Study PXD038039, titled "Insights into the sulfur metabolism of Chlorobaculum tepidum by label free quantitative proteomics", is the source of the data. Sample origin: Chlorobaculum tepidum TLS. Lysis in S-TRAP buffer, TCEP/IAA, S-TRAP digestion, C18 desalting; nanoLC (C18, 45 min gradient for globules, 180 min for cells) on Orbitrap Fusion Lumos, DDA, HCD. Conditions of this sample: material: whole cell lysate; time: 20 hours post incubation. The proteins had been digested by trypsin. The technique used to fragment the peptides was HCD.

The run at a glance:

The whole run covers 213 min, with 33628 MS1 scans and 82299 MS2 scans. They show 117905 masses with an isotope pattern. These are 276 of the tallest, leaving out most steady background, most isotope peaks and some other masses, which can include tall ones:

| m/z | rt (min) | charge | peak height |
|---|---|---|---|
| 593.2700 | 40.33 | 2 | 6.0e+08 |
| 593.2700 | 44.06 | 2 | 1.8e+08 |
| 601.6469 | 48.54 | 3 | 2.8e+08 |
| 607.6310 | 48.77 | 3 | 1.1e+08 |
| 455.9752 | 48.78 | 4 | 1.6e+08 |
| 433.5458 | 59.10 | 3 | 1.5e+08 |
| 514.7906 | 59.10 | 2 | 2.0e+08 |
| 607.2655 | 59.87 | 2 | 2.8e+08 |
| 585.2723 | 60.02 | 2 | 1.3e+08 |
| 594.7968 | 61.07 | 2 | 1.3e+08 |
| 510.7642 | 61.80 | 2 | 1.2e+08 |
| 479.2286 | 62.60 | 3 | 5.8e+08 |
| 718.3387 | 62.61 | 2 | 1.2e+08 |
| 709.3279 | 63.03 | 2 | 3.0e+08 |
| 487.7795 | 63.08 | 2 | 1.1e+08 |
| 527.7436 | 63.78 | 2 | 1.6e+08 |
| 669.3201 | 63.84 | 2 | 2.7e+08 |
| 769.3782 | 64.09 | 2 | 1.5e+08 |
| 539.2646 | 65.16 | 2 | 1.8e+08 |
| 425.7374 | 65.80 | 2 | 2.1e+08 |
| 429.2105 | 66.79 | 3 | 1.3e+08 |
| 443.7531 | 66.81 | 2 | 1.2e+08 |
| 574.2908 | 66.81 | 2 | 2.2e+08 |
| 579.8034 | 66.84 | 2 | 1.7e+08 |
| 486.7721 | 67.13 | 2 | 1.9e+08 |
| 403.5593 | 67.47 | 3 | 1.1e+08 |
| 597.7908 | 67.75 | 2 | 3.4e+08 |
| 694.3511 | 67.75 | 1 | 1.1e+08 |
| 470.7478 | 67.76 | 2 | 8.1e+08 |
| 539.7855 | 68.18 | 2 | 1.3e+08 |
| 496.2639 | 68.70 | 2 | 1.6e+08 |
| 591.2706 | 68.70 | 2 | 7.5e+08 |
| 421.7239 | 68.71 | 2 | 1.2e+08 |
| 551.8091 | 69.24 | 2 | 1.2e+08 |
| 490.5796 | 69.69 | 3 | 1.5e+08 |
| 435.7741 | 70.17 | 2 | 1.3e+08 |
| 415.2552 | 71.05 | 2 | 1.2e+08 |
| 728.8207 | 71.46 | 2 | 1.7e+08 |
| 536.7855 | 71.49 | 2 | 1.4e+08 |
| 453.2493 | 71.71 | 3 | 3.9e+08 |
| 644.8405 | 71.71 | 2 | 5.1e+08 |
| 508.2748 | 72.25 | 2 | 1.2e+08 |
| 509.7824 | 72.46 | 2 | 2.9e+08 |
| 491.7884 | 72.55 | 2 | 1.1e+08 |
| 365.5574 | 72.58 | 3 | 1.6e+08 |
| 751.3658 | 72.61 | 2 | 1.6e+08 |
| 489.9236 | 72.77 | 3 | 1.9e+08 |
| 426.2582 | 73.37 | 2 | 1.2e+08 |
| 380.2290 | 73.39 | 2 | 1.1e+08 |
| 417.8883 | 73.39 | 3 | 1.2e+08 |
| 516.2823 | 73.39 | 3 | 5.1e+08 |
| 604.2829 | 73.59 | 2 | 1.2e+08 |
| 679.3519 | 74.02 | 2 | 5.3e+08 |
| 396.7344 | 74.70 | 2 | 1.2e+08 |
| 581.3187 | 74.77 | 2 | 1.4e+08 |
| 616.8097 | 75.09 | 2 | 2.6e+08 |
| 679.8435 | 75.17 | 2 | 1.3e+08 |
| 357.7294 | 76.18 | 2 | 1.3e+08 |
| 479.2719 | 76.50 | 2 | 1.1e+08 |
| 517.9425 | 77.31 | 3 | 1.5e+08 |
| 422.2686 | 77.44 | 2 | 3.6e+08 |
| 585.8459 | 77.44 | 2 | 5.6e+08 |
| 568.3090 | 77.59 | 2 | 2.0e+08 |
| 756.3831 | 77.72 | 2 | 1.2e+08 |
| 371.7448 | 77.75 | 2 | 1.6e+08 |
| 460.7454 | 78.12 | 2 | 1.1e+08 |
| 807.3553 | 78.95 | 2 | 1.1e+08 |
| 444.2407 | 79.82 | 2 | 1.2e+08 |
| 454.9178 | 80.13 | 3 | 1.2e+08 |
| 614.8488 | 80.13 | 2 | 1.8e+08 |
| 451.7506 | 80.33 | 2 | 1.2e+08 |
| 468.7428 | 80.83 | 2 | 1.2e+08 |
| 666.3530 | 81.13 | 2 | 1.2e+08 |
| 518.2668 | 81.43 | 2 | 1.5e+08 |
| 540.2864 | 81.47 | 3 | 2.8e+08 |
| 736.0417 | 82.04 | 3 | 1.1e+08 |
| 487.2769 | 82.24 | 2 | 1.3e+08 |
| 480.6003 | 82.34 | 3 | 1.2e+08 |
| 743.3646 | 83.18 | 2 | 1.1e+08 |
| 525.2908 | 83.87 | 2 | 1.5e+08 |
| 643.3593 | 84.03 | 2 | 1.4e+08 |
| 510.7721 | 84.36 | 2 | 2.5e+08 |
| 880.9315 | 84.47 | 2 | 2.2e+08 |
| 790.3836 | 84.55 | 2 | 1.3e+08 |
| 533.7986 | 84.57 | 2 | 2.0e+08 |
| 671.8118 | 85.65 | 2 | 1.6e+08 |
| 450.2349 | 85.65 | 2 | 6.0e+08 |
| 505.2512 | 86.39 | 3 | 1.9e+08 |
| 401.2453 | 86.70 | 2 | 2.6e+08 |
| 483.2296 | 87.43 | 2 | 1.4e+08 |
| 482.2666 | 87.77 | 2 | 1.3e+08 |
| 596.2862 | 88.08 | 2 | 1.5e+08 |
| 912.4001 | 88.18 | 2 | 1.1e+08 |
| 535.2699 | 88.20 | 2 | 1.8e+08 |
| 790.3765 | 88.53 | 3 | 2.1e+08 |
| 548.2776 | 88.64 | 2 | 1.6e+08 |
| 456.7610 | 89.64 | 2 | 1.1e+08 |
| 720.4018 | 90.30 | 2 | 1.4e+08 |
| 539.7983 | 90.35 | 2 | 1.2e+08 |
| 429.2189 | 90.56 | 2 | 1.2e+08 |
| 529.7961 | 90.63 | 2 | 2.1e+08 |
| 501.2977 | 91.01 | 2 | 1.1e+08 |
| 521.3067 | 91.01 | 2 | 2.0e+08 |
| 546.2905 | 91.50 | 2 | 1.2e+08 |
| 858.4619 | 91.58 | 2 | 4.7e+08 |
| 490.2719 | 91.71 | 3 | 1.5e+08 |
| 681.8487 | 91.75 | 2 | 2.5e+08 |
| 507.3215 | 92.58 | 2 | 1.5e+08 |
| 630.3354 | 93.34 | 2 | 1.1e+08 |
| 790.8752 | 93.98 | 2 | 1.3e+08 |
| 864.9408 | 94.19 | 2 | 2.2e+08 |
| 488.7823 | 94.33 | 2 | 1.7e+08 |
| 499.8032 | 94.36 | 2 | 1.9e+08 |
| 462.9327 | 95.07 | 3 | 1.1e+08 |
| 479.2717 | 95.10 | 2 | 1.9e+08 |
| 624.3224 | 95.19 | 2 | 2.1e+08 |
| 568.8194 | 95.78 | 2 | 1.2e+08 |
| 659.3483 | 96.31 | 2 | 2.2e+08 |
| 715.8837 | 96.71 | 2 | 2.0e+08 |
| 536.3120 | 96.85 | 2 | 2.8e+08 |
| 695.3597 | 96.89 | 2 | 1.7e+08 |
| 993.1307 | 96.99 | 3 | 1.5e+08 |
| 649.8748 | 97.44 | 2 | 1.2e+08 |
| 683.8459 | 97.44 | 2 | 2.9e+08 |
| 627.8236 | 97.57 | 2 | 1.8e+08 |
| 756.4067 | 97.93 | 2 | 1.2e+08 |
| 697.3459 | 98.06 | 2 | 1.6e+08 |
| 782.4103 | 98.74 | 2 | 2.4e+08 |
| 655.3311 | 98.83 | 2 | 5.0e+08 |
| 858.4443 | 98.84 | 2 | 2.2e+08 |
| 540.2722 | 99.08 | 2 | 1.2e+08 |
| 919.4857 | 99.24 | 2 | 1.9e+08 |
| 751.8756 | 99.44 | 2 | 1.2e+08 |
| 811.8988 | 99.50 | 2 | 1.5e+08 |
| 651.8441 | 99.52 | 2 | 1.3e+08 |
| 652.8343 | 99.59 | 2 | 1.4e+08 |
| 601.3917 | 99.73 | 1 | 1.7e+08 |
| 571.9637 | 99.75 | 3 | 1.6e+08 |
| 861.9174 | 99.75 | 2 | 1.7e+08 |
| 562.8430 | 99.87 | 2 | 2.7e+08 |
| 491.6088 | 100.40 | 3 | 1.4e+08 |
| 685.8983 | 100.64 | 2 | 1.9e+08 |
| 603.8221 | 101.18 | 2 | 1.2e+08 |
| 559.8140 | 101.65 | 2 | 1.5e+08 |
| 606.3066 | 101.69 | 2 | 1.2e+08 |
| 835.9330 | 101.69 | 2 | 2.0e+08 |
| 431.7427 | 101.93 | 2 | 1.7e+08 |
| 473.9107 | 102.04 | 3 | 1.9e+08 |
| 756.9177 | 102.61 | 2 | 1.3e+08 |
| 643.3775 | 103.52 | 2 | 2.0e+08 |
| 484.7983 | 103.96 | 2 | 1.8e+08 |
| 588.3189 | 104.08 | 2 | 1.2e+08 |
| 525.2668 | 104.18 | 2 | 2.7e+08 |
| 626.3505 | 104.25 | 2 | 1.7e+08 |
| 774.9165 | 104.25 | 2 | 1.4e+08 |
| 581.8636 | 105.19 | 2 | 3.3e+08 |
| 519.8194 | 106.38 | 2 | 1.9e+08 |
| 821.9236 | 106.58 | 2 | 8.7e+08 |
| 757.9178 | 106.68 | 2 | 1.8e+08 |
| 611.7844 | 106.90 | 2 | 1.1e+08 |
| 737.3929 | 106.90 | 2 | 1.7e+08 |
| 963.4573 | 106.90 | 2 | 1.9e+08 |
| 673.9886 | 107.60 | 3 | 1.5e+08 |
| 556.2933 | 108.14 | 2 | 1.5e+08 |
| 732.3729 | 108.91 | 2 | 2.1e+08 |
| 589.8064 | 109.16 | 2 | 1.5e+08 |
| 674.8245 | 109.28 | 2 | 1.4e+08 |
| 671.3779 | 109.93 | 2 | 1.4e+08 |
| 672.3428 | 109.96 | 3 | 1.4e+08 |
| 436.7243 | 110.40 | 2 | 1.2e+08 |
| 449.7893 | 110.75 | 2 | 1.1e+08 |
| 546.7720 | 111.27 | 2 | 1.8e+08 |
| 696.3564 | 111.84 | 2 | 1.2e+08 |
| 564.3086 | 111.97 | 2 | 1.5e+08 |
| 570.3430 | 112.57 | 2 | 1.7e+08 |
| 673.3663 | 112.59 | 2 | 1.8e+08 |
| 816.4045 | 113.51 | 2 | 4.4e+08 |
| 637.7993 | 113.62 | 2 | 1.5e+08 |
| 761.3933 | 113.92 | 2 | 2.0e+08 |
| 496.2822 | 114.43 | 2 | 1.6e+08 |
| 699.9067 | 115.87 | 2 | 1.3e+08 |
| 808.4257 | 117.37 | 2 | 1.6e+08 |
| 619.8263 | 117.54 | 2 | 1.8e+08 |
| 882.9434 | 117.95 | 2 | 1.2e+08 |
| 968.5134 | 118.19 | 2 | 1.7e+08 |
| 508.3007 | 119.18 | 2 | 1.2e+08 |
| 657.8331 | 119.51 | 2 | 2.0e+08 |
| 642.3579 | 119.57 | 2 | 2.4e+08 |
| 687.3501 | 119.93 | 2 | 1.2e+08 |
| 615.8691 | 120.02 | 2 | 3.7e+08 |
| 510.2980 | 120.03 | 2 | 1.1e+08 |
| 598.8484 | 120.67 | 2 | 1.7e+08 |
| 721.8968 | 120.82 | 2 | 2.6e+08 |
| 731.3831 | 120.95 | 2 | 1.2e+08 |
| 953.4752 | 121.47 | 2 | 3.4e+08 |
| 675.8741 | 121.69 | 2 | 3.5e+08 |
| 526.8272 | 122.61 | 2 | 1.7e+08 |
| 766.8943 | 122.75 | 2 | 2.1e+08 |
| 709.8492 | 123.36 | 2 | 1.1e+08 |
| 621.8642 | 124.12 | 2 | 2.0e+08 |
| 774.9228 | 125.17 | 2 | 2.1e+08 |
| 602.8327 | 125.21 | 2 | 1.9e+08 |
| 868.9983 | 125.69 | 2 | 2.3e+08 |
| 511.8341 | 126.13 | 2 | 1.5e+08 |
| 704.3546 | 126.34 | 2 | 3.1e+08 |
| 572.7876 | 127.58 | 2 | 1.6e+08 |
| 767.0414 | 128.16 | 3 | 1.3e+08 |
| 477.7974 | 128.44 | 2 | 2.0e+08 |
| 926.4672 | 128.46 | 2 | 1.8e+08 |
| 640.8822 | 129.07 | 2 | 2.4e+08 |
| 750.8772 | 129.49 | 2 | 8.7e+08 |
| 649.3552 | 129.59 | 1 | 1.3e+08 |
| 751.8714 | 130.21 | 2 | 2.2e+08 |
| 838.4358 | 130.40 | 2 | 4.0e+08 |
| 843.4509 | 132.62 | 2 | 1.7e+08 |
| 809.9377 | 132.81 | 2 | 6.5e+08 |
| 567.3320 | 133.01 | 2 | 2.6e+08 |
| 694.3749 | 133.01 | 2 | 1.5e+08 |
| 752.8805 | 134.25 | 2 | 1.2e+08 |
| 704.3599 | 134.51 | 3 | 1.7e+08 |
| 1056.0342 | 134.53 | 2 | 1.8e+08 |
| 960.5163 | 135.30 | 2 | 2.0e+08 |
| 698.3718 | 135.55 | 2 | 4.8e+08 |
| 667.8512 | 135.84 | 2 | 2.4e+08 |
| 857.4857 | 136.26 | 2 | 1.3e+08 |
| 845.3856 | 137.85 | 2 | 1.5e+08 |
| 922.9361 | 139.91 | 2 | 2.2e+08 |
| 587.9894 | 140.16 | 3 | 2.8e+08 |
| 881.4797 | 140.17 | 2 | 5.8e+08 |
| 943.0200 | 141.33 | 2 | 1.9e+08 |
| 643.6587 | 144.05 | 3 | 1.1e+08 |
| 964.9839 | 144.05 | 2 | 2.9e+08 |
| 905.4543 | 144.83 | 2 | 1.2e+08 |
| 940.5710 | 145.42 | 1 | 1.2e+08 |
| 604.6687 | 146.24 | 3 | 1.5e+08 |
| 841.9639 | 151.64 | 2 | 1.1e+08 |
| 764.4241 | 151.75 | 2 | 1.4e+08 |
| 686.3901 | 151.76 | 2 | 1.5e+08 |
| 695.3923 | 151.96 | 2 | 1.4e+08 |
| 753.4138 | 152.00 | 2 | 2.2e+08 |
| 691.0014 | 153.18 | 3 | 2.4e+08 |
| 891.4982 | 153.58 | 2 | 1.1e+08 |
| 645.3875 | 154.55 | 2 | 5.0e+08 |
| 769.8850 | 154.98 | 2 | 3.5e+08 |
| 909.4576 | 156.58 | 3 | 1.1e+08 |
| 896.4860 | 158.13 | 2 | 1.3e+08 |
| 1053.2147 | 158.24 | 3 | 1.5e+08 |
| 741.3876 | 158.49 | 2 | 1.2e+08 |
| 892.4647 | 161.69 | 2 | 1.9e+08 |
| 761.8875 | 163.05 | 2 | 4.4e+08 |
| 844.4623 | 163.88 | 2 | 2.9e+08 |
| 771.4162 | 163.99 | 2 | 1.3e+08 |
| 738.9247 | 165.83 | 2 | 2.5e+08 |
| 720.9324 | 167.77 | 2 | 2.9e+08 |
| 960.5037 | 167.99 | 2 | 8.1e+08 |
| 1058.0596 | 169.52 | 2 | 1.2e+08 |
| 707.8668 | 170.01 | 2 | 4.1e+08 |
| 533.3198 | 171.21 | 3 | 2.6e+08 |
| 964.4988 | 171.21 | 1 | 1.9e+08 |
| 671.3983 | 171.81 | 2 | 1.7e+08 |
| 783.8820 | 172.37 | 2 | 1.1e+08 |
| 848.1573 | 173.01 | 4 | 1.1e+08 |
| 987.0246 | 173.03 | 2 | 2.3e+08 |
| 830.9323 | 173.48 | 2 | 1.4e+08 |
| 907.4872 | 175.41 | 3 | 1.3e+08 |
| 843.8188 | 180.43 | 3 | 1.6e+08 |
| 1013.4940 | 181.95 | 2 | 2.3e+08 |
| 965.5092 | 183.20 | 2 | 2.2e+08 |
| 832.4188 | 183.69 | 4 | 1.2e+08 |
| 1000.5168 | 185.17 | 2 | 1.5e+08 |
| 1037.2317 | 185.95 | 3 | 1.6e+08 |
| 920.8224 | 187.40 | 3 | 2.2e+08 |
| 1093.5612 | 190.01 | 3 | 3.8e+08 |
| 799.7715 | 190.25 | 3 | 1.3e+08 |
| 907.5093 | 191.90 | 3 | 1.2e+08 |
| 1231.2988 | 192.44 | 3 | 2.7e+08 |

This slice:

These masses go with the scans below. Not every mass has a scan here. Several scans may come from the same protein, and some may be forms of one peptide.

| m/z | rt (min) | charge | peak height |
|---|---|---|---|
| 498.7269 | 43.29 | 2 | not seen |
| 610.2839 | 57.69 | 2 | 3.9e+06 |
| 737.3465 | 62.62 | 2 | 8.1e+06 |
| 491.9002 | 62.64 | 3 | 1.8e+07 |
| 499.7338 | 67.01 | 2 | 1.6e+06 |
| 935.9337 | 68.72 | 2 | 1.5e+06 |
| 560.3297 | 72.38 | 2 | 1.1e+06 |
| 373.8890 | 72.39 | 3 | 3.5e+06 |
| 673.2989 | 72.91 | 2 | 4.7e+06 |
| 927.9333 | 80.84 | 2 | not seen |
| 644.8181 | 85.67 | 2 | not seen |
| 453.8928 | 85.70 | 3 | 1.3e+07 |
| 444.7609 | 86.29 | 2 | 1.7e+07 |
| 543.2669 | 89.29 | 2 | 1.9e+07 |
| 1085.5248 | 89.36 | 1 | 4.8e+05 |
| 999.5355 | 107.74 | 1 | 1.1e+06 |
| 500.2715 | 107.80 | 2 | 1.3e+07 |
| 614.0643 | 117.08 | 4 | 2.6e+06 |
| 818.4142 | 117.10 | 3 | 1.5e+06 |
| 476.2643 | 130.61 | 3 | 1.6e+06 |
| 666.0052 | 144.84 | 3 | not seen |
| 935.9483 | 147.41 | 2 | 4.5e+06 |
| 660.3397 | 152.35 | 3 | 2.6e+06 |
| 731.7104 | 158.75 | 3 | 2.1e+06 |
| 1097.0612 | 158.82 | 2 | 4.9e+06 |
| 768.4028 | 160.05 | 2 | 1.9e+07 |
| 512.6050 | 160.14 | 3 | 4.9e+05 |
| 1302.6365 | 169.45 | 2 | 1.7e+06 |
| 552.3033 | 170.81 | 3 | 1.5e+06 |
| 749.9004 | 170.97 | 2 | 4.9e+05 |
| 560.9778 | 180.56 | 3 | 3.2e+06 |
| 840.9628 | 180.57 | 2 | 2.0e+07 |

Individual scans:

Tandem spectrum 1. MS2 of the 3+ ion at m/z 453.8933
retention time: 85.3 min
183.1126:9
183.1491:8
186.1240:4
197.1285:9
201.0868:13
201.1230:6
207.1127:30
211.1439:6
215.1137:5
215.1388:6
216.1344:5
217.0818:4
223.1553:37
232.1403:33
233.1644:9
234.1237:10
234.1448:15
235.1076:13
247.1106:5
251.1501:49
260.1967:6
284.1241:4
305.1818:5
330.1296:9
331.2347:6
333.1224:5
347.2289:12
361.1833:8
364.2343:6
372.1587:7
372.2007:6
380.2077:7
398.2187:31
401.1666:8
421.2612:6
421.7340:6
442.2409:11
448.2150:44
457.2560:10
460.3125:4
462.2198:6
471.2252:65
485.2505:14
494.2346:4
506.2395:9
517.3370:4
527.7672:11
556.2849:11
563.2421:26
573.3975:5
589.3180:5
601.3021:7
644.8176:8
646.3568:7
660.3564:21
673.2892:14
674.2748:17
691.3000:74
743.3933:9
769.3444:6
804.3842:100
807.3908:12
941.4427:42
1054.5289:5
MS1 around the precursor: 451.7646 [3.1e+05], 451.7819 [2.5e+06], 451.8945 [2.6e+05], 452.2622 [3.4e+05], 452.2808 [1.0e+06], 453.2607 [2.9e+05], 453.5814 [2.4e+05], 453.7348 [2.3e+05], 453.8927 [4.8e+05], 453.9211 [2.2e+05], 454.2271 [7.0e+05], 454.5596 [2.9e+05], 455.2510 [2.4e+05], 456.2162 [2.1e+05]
Ranking:
- ASFLHIQDSEGR - 99%
Fragment annotation: 207.1127 = int(SF-CO), 215.1137 = y2-NH3, 217.0818 = int(SE), 223.1553 = int(LH-CO), 232.1403 = y2, 235.1076 = int(SF), 251.1501 = int(LH), 361.1833 = y3, 364.2343 = int(LHI), 398.2187 = int(FLH), 448.2150 = y4, 462.2198 = y8-H2O++, 471.2252 = y8++, 485.2505 = int(SFLH), 494.2346 = int(HIQD), 527.7672 = y9++, 556.2849 = b5, 563.2421 = y5, 601.3021 = y10++, 644.8176 = y11++, 673.2892 = y6-H2O, 674.2748 = y6-NH3, 691.3000 = y6, 804.3842 = y7, 941.4427 = y8, 1054.5289 = y9

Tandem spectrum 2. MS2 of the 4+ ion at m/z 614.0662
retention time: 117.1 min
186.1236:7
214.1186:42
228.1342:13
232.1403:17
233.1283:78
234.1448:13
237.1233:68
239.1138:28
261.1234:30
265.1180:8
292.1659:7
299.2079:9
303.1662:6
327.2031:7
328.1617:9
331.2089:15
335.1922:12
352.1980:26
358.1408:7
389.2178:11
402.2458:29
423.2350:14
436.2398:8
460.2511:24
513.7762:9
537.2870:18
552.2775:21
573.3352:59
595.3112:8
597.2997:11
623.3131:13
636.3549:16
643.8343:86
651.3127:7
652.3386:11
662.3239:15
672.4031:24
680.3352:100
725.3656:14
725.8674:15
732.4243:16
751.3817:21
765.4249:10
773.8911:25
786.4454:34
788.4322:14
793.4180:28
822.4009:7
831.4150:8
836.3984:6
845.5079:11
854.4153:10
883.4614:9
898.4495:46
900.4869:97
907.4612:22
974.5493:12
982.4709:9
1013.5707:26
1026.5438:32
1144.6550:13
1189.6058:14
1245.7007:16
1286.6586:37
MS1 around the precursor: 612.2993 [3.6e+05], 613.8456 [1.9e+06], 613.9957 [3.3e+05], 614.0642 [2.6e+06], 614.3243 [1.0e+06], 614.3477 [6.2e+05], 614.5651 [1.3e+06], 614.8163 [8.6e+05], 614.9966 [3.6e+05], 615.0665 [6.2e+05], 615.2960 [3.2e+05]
Ranking:
- THLAEAGINPYPYKFDVTTTSK - 99%
Fragment annotation: 228.1342 = int(IN), 233.1283 = int(PY-CO), 234.1448 = y2, 239.1138 = b2, 261.1234 = int(PY), 292.1659 = int(YK), 335.1922 = y3, 352.1980 = b3, 389.2178 = int(PYK), 423.2350 = b4, 436.2398 = y4, 513.7762 = y9++, 537.2870 = y5, 552.2775 = b5, 595.3112 = y10++, 623.3131 = b6, 636.3549 = y6, 643.8343 = y11++, 651.3127 = int(PYKFD), 652.3386 = a7, 662.3239 = b7-H2O, 680.3352 = b7, 725.3656 = y12++, 725.8674 = y12++ isotope, 751.3817 = y7, 765.4249 = a8, 773.8911 = y13++, 793.4180 = b8, 822.4009 = y14-NH3++, 898.4495 = y8, 907.4612 = b9, 1026.5438 = y9, 1189.6058 = y10, 1286.6586 = y11
Probable co-eluting peptide: GGVINNVLEVGR (2+), giving 214.1186 = b3, 232.1403 = y2, 327.2031 = b4, 331.2089 = y3, 460.2511 = y4, 573.3352 = y5, 672.4031 = y6, 786.4454 = y7, 900.4869 = y8, 1013.5707 = y9

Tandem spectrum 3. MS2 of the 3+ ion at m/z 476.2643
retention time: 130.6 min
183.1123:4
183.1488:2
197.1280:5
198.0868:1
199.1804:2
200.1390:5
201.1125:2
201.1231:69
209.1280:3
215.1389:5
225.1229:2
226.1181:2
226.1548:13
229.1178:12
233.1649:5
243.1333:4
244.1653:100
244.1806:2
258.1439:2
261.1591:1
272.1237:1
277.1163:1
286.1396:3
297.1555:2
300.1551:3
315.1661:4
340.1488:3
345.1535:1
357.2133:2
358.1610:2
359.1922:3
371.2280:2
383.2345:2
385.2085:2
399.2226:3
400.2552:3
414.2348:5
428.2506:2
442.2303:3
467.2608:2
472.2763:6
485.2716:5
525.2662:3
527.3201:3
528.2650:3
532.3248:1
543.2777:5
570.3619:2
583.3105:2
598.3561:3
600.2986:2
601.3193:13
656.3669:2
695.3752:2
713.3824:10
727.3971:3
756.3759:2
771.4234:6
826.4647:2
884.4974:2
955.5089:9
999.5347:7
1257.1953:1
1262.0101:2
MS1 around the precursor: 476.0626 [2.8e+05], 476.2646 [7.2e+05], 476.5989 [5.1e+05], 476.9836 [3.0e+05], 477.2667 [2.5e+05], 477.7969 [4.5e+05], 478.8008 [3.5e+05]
Ranking:
- DIAKDLGLELDPK - 99%
Fragment annotation: 200.1390 = int(AK), 201.1231 = a2, 215.1389 = int(LE-CO), 225.1229 = int(LE-H2O), 226.1548 = y2-H2O, 229.1178 = b2, 243.1333 = int(LE), 244.1653 = y2, 286.1396 = int(DLG), 300.1551 = b3, 315.1661 = int(AKD), 340.1488 = int(ELD-H2O), 357.2133 = int(KDL), 358.1610 = int(ELD), 359.1922 = y3, 399.2226 = int(DLGL), 400.2552 = a4, 414.2348 = int(KDLG), 428.2506 = b4, 472.2763 = y4, 525.2662 = b5-H2O, 543.2777 = b5, 583.3105 = y5-H2O, 601.3193 = y5, 656.3669 = b6, 695.3752 = b7-H2O, 713.3824 = b7, 771.4234 = y7, 826.4647 = b8, 955.5089 = b9, 999.5347 = y9

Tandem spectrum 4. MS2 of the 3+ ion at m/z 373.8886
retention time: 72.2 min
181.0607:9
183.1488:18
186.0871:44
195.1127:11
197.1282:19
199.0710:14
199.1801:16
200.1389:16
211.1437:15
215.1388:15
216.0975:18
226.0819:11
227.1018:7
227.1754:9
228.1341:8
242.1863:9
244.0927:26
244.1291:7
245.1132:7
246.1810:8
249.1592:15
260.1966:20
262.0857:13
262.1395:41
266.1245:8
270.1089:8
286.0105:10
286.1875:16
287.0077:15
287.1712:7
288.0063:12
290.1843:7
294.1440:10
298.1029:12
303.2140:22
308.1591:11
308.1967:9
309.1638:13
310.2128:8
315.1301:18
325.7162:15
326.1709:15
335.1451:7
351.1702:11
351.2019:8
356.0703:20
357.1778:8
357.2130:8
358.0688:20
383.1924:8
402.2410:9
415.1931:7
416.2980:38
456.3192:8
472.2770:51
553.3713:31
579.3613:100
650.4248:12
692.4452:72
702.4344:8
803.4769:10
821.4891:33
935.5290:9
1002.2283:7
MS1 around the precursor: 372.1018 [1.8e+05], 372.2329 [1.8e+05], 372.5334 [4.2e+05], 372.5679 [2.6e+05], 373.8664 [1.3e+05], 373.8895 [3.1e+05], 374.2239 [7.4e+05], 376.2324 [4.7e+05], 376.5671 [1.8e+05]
Ranking:
- IANELYLKR - 99%
Fragment annotation: 200.1389 = y3-NH3++, 286.1875 = y2-NH3, 290.1843 = y4++, 303.2140 = y2, 315.1301 = int(ANE), 357.1778 = int(NEL), 402.2410 = y6-H2O++, 416.2980 = y3, 579.3613 = y4, 692.4452 = y5, 803.4769 = y6-H2O, 821.4891 = y6, 935.5290 = y7

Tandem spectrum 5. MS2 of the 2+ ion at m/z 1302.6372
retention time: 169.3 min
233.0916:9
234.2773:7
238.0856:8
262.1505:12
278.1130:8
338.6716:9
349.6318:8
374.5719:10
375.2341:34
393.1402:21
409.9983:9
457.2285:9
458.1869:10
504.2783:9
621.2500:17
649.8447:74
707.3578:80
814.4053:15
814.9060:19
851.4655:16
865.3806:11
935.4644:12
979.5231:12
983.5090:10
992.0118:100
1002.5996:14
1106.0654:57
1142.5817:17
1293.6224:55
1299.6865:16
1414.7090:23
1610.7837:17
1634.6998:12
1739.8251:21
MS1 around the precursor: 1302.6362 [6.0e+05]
Ranking: unassigned

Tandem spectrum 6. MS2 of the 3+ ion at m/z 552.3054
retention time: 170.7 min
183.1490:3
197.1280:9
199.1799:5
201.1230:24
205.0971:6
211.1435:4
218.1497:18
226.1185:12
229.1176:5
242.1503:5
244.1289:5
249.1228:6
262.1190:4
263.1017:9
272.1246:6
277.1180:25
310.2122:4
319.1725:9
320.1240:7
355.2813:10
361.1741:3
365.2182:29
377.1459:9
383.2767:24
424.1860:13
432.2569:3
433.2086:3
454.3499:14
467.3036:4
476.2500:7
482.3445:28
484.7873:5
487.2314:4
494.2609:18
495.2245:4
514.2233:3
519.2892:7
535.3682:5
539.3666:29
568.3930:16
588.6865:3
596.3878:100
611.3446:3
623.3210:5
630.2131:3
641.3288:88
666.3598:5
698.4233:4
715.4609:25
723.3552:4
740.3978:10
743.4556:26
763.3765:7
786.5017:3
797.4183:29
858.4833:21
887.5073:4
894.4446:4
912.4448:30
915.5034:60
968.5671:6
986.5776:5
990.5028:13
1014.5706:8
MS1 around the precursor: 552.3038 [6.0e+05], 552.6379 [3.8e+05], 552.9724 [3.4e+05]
Ranking:
- RLIVGGFDGVFEFAK - 99%
Fragment annotation: 201.1230 = y2-NH3, 205.0971 = int(GF), 218.1497 = y2, 249.1228 = int(FE-CO), 262.1190 = int(GGF), 263.1017 = int(FD), 272.1246 = int(DGV), 277.1180 = int(FE), 320.1240 = int(GFD), 355.2813 = a3, 365.2182 = y3, 377.1459 = int(GGFD), 383.2767 = b3, 424.1860 = int(FEF), 433.2086 = int(GVFE), 454.3499 = a4, 476.2500 = y4-H2O, 482.3445 = b4, 494.2609 = y4, 495.2245 = int(FEFA), 539.3666 = b5, 568.3930 = a6, 596.3878 = b6, 623.3210 = y5-H2O, 641.3288 = y5, 715.4609 = a7, 740.3978 = y6, 743.4556 = b7, 797.4183 = y7, 858.4833 = b8, 887.5073 = a9, 912.4448 = y8, 915.5034 = b9, 986.5776 = a10, 1014.5706 = b10

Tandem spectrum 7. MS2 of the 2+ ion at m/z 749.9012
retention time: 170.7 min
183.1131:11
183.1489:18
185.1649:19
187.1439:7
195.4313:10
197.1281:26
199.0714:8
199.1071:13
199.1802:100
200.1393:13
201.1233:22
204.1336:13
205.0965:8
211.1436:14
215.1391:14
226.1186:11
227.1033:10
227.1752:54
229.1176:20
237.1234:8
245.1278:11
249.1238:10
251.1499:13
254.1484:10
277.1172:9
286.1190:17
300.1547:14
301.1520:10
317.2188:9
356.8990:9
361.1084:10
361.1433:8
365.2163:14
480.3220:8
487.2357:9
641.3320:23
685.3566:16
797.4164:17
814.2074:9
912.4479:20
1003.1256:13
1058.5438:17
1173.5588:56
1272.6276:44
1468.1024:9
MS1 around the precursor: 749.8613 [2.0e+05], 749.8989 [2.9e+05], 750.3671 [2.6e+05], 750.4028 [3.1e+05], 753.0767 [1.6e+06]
Relative to scan 6, the neutral mass is about 156.11 Da lighter. Recurring here: that scan's y3, y5, y7 and y8. Moved by the same mass: that scan's b3 to 227.1752 (b2 here).
Ranking:
- LIVGGFDGVFEFAK - 90%
Fragment annotation: 199.1802 = a2, 200.1393 = y2-H2O, 201.1233 = y2-NH3, 205.0965 = int(GF), 227.1752 = b2, 249.1238 = int(FE-CO), 277.1172 = int(FE), 365.2163 = y3, 641.3320 = y5, 797.4164 = y7, 912.4479 = y8, 1173.5588 = y11, 1272.6276 = y12

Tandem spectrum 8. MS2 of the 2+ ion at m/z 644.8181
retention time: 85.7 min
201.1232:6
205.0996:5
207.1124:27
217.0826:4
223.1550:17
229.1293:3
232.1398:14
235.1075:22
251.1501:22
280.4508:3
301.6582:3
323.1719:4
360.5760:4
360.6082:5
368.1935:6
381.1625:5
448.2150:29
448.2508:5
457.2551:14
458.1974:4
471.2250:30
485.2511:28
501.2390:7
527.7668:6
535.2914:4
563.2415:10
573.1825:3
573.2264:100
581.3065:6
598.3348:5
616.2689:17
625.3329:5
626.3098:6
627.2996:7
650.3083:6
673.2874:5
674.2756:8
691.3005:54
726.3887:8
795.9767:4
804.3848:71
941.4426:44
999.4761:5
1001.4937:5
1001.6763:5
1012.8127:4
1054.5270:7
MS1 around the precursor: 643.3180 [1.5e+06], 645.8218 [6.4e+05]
Compared with scan 1, the neutral mass is about 71.04 Da lighter. The peaks in common include scan 1's y4, y5, y6, y7, y8, y8++, y9 and y9++. Moved by the same mass: that scan's b5 to 485.2511 (b4 here).
Ranking:
- SFLHIQDSEGR - 99%
Fragment annotation: 207.1124 = a2, 217.0826 = int(SE), 223.1550 = int(LH-CO), 232.1398 = y2, 235.1075 = b2, 251.1501 = int(LH), 448.2150 = y4, 457.2551 = a4, 471.2250 = y8++, 485.2511 = b4, 527.7668 = y9++, 563.2415 = y5, 598.3348 = b5, 673.2874 = y6-H2O, 674.2756 = y6-NH3, 691.3005 = y6, 726.3887 = b6, 804.3848 = y7, 941.4426 = y8, 1054.5270 = y9

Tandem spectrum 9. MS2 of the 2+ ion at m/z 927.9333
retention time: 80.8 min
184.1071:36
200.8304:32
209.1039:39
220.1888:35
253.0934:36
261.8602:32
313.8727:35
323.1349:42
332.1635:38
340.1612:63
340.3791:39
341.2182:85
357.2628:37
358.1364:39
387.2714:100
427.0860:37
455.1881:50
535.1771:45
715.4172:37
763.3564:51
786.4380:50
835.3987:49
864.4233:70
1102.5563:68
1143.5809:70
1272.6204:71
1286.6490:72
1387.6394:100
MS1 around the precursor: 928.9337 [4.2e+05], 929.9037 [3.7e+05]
Ranking:
- NPQNDPSPAVSLNDQMK - 90%
Fragment annotation: 184.1071 = a2, 323.1349 = b3-NH3, 340.1612 = b3, 358.1364 = int(QND), 455.1881 = int(PQND), 835.3987 = y7, 1102.5563 = y10, 1286.6490 = y12

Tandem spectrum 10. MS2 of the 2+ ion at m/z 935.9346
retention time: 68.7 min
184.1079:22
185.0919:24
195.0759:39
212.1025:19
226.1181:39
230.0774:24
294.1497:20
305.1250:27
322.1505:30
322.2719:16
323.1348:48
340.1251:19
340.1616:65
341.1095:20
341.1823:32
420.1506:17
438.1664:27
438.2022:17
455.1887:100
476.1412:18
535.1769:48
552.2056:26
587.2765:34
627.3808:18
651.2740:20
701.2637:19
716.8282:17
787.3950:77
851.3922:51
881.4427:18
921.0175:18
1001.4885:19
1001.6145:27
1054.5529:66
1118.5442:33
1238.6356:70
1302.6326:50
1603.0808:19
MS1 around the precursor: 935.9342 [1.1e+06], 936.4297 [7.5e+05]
Against scan 9, this peptide measures about 16.00 Da heavier. Recurring here: that scan's b3. Shifted by that mass: scan 9's y7 to 851.3922, y10 to 1118.5442, y12 to 1302.6326.
Ranking:
- NPQNDPSPAVSLNDQM[+15.9949]K - 90%
Fragment annotation: 184.1079 = a2, 195.0759 = b2-NH3, 212.1025 = b2, 294.1497 = y2, 322.1505 = b3-H2O, 323.1348 = b3-NH3, 340.1616 = b3, 455.1887 = int(PQND), 552.2056 = b5-NH3, 587.2765 = y5-CH4SO, 651.2740 = y5, 787.3950 = y7-CH4SO, 851.3922 = y7, 1054.5529 = y10-CH4SO, 1118.5442 = y10, 1238.6356 = y12-CH4SO, 1302.6326 = y12

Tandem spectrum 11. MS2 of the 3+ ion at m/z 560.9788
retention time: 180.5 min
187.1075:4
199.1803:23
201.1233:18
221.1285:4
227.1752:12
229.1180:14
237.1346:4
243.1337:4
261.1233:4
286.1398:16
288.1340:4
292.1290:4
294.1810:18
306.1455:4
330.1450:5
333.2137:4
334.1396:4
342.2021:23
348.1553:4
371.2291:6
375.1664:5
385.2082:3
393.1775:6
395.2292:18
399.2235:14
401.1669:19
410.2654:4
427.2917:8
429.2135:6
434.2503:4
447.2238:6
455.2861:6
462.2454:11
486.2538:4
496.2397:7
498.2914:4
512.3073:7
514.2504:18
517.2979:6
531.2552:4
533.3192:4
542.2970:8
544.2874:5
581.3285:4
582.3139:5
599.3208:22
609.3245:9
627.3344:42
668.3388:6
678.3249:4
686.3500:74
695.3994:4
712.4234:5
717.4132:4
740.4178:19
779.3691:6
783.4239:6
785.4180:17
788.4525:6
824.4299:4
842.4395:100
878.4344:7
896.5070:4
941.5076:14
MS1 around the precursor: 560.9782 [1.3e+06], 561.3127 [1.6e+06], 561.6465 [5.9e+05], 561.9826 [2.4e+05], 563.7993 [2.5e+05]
Ranking:
- LLDIGDIVGVSGFTFK - 99%
Fragment annotation: 187.1075 = int(VS), 199.1803 = a2, 201.1233 = int(LD-CO), 227.1752 = b2, 229.1180 = int(LD), 286.1398 = int(DIG), 288.1340 = int(GFT-H2O), 292.1290 = int(SGF), 294.1810 = y2, 306.1455 = int(GFT), 342.2021 = b3, 385.2082 = int(GDIV), 393.1775 = int(SGFT), 395.2292 = y3, 399.2235 = int(LDIG), 401.1669 = int(DIGD), 427.2917 = a4, 455.2861 = b4, 512.3073 = b5, 542.2970 = y4, 599.3208 = y5, 609.3245 = b6-H2O, 627.3344 = b6, 668.3388 = y6-H2O, 686.3500 = y6, 712.4234 = a7, 740.4178 = b7, 785.4180 = y7, 824.4299 = y8-H2O, 842.4395 = y8, 896.5070 = b9, 941.5076 = y9

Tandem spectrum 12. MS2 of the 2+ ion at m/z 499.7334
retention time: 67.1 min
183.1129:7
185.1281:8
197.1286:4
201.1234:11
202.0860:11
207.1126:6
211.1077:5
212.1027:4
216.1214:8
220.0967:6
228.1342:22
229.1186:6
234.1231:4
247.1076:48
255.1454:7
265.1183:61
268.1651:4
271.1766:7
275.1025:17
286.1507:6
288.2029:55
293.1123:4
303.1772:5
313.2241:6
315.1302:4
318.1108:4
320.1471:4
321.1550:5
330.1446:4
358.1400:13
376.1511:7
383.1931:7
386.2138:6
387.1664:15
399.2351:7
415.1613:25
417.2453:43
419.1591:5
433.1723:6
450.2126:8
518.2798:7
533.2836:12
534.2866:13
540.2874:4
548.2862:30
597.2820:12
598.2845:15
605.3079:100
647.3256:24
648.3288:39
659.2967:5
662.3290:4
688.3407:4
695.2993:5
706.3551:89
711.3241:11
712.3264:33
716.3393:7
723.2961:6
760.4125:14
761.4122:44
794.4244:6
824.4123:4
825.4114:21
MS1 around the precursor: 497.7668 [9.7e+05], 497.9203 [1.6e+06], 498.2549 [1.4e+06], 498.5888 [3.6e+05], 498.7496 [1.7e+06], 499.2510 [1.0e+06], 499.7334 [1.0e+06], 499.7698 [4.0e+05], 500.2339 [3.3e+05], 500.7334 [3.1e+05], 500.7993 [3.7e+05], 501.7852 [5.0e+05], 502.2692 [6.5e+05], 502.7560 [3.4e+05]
Ranking:
- EYTGMEIR - 99%
Fragment annotation: 265.1183 = a2, 271.1766 = y2-NH3, 275.1025 = b2-H2O, 288.2029 = y2, 293.1123 = b2, 318.1108 = int(GME), 376.1511 = b3-H2O, 399.2351 = y3-H2O, 417.2453 = y3, 419.1591 = int(TGME), 433.1723 = b4-H2O, 548.2862 = y4, 605.3079 = y5, 688.3407 = y6-H2O, 706.3551 = y6
Probable co-eluting peptide: TALNFM[+15.9949]QR (2+), giving 303.1772 = y2, 450.2126 = y3, 597.2820 = y4, 711.3241 = y5, 824.4123 = y6

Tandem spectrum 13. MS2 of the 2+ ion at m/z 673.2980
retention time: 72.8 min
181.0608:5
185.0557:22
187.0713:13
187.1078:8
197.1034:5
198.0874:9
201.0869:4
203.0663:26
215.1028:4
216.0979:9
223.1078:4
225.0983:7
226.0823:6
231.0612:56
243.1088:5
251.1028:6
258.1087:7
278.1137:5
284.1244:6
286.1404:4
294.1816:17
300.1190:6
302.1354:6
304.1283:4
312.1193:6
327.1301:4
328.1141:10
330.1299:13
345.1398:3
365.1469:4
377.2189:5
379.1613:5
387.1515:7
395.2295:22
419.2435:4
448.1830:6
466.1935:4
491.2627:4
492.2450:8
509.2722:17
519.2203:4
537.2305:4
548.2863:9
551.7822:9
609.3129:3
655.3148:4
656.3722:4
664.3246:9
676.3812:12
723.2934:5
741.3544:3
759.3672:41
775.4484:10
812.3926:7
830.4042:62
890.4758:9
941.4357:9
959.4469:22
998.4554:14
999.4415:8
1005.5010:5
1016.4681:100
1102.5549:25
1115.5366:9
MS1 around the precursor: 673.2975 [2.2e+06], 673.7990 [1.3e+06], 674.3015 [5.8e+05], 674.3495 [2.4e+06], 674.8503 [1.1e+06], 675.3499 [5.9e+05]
Ranking:
- DDVGEASYNTFK - 99%
Fragment annotation: 187.0713 = int(GE), 187.1078 = int(DV-CO), 198.0874 = int(NT-H2O), 201.0869 = int(EA), 203.0663 = a2, 215.1028 = int(DV), 216.0979 = int(NT), 223.1078 = int(SY-CO), 231.0612 = b2, 251.1028 = int(SY), 258.1087 = int(GEA), 278.1137 = int(YN), 286.1404 = int(VGE), 294.1816 = y2, 302.1354 = a3, 312.1193 = b3-H2O, 330.1299 = b3, 345.1398 = int(GEAS), 365.1469 = int(SYN), 377.2189 = y3-H2O, 379.1613 = int(YNT), 387.1515 = b4, 395.2295 = y3, 466.1935 = int(SYNT), 491.2627 = y4-H2O, 492.2450 = y4-NH3, 509.2722 = y4, 655.3148 = y5-NH3, 741.3544 = y6-H2O, 759.3672 = y6, 812.3926 = y7-H2O, 830.4042 = y7, 941.4357 = y8-H2O, 959.4469 = y8, 998.4554 = y9-H2O, 999.4415 = y9-NH3, 1016.4681 = y9, 1115.5366 = y10

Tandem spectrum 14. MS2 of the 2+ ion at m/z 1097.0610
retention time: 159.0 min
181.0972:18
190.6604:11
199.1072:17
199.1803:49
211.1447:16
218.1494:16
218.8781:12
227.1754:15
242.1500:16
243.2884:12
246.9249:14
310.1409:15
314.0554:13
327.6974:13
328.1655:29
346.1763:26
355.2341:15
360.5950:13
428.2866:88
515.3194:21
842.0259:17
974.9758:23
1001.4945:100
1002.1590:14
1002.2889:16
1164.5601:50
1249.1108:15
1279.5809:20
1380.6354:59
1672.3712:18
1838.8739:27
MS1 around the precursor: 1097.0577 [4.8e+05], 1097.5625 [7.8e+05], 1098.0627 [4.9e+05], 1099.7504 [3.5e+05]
Ranking:
- LIQPTFITDYPEEMSPLAK - 99%
Fragment annotation: 181.0972 = int(PT-H2O), 199.1072 = int(PT), 199.1803 = a2, 211.1447 = int(PL), 218.1494 = y2, 227.1754 = b2, 242.1500 = int(IQ), 328.1655 = int(PTF-H2O), 346.1763 = int(PTF), 355.2341 = b3, 428.2866 = y4, 515.3194 = y5, 974.9758 = y17-H2O++, 1001.4945 = y9, 1164.5601 = y10, 1279.5809 = y11, 1380.6354 = y12, 1838.8739 = y16

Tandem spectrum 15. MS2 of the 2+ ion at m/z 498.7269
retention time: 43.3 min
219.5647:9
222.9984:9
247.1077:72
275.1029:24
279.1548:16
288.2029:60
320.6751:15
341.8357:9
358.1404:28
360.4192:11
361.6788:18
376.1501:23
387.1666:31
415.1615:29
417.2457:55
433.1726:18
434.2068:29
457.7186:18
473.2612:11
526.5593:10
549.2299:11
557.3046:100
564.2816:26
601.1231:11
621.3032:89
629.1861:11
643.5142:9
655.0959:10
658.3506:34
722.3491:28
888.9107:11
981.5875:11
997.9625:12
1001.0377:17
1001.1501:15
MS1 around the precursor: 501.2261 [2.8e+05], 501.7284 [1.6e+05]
Ranking:
- [-18.0106]-EYTGM[+15.9949]EIR - 75%
Fragment annotation: 247.1077 = a2, 275.1029 = b2, 288.2029 = y2, 358.1404 = b3-H2O, 361.6788 = y6++, 376.1501 = b3, 415.1615 = b4-H2O, 417.2457 = y3, 433.1726 = b4, 434.2068 = y7-H2O++, 557.3046 = y5-CH4SO, 564.2816 = y4, 621.3032 = y5, 658.3506 = y6-CH4SO, 722.3491 = y6

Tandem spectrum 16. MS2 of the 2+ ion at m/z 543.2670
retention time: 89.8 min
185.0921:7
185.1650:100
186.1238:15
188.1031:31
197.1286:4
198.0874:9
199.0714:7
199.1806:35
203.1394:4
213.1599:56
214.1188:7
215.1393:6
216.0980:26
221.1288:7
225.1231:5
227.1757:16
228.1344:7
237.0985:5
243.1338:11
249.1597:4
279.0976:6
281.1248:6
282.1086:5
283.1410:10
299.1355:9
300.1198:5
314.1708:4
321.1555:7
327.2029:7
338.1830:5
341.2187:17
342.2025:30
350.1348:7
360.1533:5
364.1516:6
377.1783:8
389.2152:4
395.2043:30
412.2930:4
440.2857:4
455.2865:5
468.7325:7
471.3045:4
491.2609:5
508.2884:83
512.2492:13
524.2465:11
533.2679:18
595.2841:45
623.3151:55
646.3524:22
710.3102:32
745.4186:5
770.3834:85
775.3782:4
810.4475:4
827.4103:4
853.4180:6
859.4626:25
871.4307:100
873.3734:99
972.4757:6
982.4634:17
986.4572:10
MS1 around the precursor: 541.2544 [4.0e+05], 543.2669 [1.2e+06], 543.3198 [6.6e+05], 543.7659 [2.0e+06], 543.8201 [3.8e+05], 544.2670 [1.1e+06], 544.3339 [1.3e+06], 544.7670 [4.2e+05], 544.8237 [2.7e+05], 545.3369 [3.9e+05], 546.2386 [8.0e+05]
Ranking:
- VIYDAFSDR - 99%
Fragment annotation: 185.1650 = a2, 213.1599 = b2, 350.1348 = int(YDA), 360.1533 = y3-NH3, 377.1783 = y3, 524.2465 = y4, 595.2841 = y5, 710.3102 = y6, 873.3734 = y7, 986.4572 = y8
Probable co-eluting peptide: IINVLGSNGKA (2+), giving 227.1757 = b2, 341.2187 = b3, 389.2152 = y4, 440.2857 = b4, 533.2679 = y6, 646.3524 = y7, 745.4186 = y8, 859.4626 = y9

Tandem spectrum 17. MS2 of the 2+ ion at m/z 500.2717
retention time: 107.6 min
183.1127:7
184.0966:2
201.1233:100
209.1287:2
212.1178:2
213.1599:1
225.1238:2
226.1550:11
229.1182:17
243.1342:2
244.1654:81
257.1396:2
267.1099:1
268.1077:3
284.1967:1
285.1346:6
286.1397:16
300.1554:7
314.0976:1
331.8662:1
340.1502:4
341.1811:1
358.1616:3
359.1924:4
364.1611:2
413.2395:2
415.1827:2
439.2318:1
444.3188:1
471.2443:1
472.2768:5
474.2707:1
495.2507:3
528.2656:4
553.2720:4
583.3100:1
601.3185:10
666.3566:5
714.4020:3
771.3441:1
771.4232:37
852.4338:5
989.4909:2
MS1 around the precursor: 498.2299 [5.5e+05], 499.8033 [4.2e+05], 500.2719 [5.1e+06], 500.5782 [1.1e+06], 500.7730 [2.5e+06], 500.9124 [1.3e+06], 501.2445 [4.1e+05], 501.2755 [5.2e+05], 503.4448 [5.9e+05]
Against scan 3, this peptide measures about 427.24 Da lighter. Shared peaks include scan 3's b2, y2, y3, y4, y5 and y7. Shifted by that mass: scan 3's b7 to 286.1397 (b3 here), b9 to 528.2656 (b5 here).
Ranking:
- DLGLELDPK - 99%
Fragment annotation: 201.1233 = a2, 225.1238 = int(LE-H2O), 226.1550 = y2-H2O, 229.1182 = b2, 243.1342 = int(LE), 244.1654 = y2, 284.1967 = int(LGL), 286.1397 = b3, 300.1554 = int(GLE), 340.1502 = int(ELD-H2O), 341.1811 = y3-H2O, 358.1616 = int(ELD), 359.1924 = y3, 413.2395 = int(LGLE), 471.2443 = int(LELD), 472.2768 = y4, 528.2656 = b5, 583.3100 = y5-H2O, 601.3185 = y5, 714.4020 = y6, 771.4232 = y7
Probable co-eluting peptide: FHPEHWINTYR (3+), giving 285.1346 = b2, 439.2318 = y3, 553.2720 = y4, 666.3566 = y5, 852.4338 = y6, 989.4909 = y7

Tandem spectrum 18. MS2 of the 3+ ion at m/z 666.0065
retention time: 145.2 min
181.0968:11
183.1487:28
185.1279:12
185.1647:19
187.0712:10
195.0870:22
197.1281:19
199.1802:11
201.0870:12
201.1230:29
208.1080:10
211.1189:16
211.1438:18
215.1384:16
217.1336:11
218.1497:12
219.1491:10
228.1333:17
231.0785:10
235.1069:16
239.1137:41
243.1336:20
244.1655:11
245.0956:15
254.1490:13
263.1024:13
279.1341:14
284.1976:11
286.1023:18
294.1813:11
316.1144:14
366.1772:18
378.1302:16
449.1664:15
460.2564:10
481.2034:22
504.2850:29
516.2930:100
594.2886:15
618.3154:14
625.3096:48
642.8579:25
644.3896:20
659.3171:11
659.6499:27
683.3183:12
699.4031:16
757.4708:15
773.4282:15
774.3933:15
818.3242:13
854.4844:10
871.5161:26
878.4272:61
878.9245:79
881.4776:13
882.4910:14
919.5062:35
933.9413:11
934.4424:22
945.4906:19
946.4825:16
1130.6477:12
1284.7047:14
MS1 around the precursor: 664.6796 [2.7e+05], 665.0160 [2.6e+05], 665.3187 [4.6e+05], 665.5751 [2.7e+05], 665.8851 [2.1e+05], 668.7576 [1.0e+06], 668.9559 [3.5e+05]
Ranking:
- DSTM[+15.9949]FLGNEINLKPPFR at M+1 - 90%
Fragment annotation: 286.1023 = b3-H2O, 516.2930 = y4, 642.8579 = y11++, 644.3896 = y5, 699.4031 = y12++, 757.4708 = y6, 854.4844 = y7-NH3, 871.5161 = y7, 1284.7047 = y11

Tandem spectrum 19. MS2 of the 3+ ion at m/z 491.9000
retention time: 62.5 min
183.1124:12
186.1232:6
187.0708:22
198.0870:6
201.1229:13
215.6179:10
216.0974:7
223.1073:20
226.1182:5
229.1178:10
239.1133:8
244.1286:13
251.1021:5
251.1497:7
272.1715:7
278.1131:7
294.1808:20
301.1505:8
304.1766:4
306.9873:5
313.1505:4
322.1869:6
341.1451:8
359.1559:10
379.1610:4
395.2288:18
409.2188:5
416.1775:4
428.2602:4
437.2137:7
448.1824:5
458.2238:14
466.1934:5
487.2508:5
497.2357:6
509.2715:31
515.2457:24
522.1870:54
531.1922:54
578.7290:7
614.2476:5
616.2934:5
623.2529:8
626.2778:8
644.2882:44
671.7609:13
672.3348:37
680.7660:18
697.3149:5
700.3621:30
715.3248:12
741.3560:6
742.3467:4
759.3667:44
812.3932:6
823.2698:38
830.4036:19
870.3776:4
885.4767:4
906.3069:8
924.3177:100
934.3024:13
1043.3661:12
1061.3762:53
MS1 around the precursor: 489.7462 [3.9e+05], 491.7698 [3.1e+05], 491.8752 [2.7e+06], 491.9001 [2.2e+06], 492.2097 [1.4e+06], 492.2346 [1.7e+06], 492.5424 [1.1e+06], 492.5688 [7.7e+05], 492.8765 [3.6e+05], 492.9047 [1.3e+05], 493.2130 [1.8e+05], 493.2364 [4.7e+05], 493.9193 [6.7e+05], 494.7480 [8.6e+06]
Relative to scan 13, the neutral mass is about 128.10 Da heavier. Recurring here: scan 13's y2, y3, y4, y6 and y7. Moved by the same mass: scan 13's b2 to 359.1559 (b3 here), b3 to 458.2238 (b4 here), b4 to 515.2457 (b5 here).
Ranking:
- KDDVGEASYNTFK - 99%
Fragment annotation: 226.1182 = b2-H2O, 244.1286 = b2, 294.1808 = y2, 341.1451 = b3-H2O, 359.1559 = b3, 379.1610 = int(YNT), 395.2288 = y3, 458.2238 = b4, 466.1934 = int(SYNT), 487.2508 = a5, 497.2357 = b5-H2O, 509.2715 = y4, 515.2457 = b5, 616.2934 = a6, 626.2778 = b6-H2O, 644.2882 = b6, 672.3348 = y5, 697.3149 = b7-H2O, 715.3248 = b7, 741.3560 = y6-H2O, 742.3467 = y6-NH3, 759.3667 = y6, 812.3932 = y7-H2O, 830.4036 = y7

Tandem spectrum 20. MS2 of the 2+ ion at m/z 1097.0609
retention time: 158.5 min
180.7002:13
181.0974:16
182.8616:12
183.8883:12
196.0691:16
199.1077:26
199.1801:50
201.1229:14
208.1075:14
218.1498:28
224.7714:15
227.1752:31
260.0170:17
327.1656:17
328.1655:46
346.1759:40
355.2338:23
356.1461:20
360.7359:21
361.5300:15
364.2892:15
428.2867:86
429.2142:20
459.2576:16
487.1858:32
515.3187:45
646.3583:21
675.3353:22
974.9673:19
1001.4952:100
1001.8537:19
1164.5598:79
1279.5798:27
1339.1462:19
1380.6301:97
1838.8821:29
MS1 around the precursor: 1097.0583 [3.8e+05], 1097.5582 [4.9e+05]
Same precursor as scan 14. Recurring here: scan 14's y2, y4, y5, y9, y10, y11, y12 and y16.
Ranking:
- LIQPTFITDYPEEMSPLAK - 99%
Fragment annotation: 181.0974 = int(PT-H2O), 199.1077 = int(PT), 199.1801 = a2, 201.1229 = y2-NH3, 218.1498 = y2, 227.1752 = b2, 327.1656 = int(QPT), 328.1655 = int(PTF-H2O), 346.1759 = int(PTF), 355.2338 = b3, 356.1461 = int(PEE), 428.2867 = y4, 429.2142 = int(MSPL), 459.2576 = int(PTFI), 487.1858 = int(PEEM), 515.3187 = y5, 646.3583 = y6, 675.3353 = int(PTFITD), 974.9673 = y17-H2O++, 1001.4952 = y9, 1164.5598 = y10, 1279.5798 = y11, 1380.6301 = y12, 1838.8821 = y16

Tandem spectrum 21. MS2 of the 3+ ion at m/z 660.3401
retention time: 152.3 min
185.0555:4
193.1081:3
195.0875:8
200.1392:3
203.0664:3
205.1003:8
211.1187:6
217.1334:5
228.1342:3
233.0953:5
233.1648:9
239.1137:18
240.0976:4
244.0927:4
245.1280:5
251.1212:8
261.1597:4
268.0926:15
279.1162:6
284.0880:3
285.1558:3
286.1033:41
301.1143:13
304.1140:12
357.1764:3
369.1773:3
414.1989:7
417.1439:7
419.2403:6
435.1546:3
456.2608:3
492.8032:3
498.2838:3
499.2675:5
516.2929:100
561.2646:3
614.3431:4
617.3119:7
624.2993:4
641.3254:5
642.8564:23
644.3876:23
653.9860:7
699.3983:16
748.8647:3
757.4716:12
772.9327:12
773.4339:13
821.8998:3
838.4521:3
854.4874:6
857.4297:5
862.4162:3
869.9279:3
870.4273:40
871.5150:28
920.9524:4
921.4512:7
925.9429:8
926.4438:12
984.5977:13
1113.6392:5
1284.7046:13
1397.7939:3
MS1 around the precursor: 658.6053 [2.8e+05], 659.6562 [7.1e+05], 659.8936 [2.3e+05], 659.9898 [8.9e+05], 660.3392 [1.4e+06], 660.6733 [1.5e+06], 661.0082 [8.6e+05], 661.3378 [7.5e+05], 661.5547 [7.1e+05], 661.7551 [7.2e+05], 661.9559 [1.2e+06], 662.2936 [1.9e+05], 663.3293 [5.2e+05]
Ranking:
- DSTMFLGNEINLKPPFR - 99%
Fragment annotation: 185.0555 = b2-H2O, 200.1392 = int(IN-CO), 203.0664 = b2, 205.1003 = int(TM-CO), 217.1334 = int(PF-CO), 228.1342 = int(IN), 233.0953 = int(TM), 233.1648 = int(FL-CO), 244.0927 = int(NE), 245.1280 = int(PF), 251.1212 = int(MF-CO), 261.1597 = int(FL), 279.1162 = int(MF), 285.1558 = int(LGN), 286.1033 = b3-H2O, 301.1143 = int(GNE), 304.1140 = b3, 357.1764 = int(NEI), 414.1989 = int(LGNE), 417.1439 = b4-H2O, 419.2403 = y3, 435.1546 = b4, 492.8032 = y8++, 498.2838 = y4-H2O, 499.2675 = y4-NH3, 516.2929 = y4, 614.3431 = y10++, 642.8564 = y11++, 644.3876 = y5, 699.3983 = y12++, 757.4716 = y6, 772.9327 = y13++, 773.4339 = y13++ isotope, 838.4521 = y14++, 854.4874 = y7-NH3, 871.5150 = y7, 984.5977 = y8, 1113.6392 = y9, 1284.7046 = y11, 1397.7939 = y12

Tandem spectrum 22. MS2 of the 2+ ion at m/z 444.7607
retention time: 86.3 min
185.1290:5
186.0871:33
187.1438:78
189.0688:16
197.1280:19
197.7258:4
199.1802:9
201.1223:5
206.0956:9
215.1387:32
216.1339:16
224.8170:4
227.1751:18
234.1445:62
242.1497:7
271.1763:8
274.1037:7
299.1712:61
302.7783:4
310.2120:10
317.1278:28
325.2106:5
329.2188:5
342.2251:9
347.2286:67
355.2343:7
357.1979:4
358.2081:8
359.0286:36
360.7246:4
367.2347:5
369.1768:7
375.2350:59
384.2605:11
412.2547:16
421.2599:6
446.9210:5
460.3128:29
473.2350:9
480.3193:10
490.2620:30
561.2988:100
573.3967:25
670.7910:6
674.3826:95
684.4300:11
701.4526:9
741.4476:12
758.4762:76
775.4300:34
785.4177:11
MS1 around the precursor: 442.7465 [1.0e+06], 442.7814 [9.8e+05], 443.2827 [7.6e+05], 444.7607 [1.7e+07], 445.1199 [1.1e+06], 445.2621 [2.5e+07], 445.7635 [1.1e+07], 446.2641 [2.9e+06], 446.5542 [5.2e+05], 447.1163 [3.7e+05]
Ranking:
- LTIADSIR - 99%
Fragment annotation: 185.1290 = int(IA), 187.1438 = a2, 197.1280 = b2-H2O, 201.1223 = int(SI), 215.1387 = b2, 271.1763 = y2-NH3, 274.1037 = int(ADS), 310.2120 = b3-H2O, 358.2081 = y3-NH3, 375.2350 = y3, 473.2350 = y4-NH3, 490.2620 = y4, 561.2988 = y5, 674.3826 = y6, 775.4300 = y7
Probable co-eluting peptide: MGQLILSK (2+), giving 189.0688 = b2, 234.1445 = y2, 317.1278 = b3, 347.2286 = y3, 460.3128 = y4, 573.3967 = y5, 701.4526 = y6, 758.4762 = y7

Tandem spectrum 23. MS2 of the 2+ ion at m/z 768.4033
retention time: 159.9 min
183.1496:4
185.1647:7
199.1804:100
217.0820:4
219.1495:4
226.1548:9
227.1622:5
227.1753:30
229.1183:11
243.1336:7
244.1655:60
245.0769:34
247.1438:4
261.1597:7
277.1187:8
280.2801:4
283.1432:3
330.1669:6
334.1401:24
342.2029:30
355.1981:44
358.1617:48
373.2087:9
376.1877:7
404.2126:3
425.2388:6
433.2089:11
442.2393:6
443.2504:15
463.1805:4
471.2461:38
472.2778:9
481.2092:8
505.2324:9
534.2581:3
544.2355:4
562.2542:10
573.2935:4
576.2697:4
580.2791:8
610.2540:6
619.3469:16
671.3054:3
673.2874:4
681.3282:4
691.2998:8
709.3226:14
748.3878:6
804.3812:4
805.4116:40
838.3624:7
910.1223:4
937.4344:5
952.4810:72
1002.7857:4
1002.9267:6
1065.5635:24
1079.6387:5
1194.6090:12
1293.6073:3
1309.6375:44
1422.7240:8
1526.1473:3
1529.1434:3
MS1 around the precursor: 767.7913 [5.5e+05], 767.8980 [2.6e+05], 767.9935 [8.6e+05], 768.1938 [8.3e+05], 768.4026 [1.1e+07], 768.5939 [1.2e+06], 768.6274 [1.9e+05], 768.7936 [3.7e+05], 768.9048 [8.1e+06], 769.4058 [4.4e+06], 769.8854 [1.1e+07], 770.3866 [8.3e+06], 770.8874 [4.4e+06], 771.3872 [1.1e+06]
Ranking:
- IIDEIFGEFVEPK - 99%
Fragment annotation: 199.1804 = a2, 217.0820 = int(DE-CO), 219.1495 = int(FV-CO), 226.1548 = y2-H2O, 227.1753 = b2, 229.1183 = int(ID), 243.1336 = int(EI), 244.1655 = y2, 245.0769 = int(DE), 247.1438 = int(FV), 261.1597 = int(IF), 277.1187 = int(EF), 334.1401 = int(FGE), 342.2029 = b3, 355.1981 = y3-H2O, 358.1617 = int(IDE), 373.2087 = y3, 376.1877 = int(EFV), 433.2089 = int(GEFV), 443.2504 = a4, 471.2461 = b4, 472.2778 = y4, 481.2092 = int(FGEF), 505.2324 = int(DEIF), 619.3469 = y5, 748.3878 = y6, 805.4116 = y7, 952.4810 = y8, 1065.5635 = y9, 1194.6090 = y10, 1309.6375 = y11, 1422.7240 = y12

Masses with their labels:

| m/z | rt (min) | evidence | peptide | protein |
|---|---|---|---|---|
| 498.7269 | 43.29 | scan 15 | [-18.0106]-EYTGM[+15.9949]EIR (uncertain) | lysS, if the peptide is right |
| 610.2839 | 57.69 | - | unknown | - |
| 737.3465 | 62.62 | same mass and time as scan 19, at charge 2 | KDDVGEASYNTFK | lysS |
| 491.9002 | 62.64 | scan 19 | KDDVGEASYNTFK | lysS |
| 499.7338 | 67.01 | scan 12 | EYTGMEIR | lysS |
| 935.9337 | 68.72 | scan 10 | NPQNDPSPAVSLNDQM[+15.9949]K | lysS |
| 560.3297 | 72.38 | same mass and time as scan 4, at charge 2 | IANELYLKR | lysS |
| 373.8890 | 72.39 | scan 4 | IANELYLKR | lysS |
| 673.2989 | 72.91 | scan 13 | DDVGEASYNTFK | lysS |
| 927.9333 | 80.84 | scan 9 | NPQNDPSPAVSLNDQMK | lysS |
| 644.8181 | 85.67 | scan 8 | SFLHIQDSEGR | lysS |
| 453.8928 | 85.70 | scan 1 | ASFLHIQDSEGR | lysS |
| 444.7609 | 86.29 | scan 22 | LTIADSIR | lysS |
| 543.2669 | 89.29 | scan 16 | VIYDAFSDR | lysS |
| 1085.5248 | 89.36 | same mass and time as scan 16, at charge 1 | VIYDAFSDR | lysS |
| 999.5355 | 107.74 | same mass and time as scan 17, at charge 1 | DLGLELDPK | lysS |
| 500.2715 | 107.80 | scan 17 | DLGLELDPK | lysS |
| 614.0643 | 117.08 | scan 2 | THLAEAGINPYPYKFDVTTTSK | lysS |
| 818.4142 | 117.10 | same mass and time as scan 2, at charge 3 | THLAEAGINPYPYKFDVTTTSK | lysS |
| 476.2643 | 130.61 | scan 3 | DIAKDLGLELDPK | lysS |
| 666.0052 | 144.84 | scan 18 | DSTM[+15.9949]FLGNEINLKPPFR at M+1 | lysS |
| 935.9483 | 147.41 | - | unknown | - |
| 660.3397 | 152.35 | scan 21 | DSTMFLGNEINLKPPFR | lysS |
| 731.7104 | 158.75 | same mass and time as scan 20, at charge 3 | LIQPTFITDYPEEMSPLAK | lysS |
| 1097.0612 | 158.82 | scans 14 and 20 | LIQPTFITDYPEEMSPLAK | lysS |
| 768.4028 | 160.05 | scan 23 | IIDEIFGEFVEPK | lysS |
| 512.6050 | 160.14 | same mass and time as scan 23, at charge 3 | IIDEIFGEFVEPK | lysS |
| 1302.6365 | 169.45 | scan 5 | unknown | - |
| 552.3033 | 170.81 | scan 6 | RLIVGGFDGVFEFAK | lysS |
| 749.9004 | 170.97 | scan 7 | LIVGGFDGVFEFAK | lysS |
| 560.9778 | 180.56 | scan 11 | LLDIGDIVGVSGFTFK | lysS |
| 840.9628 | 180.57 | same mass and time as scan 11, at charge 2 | LLDIGDIVGVSGFTFK | lysS |

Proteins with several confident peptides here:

- Scans 1, 2, 3, 4, 6, 7, 8, 9, 10, 11, 12, 13, 14, 16, 17, 18, 19, 20, 21, 22 and 23: 18 peptides of Lysine--tRNA ligase (lysS, Q8KCM7). These scans cover residues 9-25, 32-53, 82-93, 100-128, 164-172, 247-269, 318-334, 336-351, 360-372 and 378-409 of its 511 residues. Scan 15 may belong here too.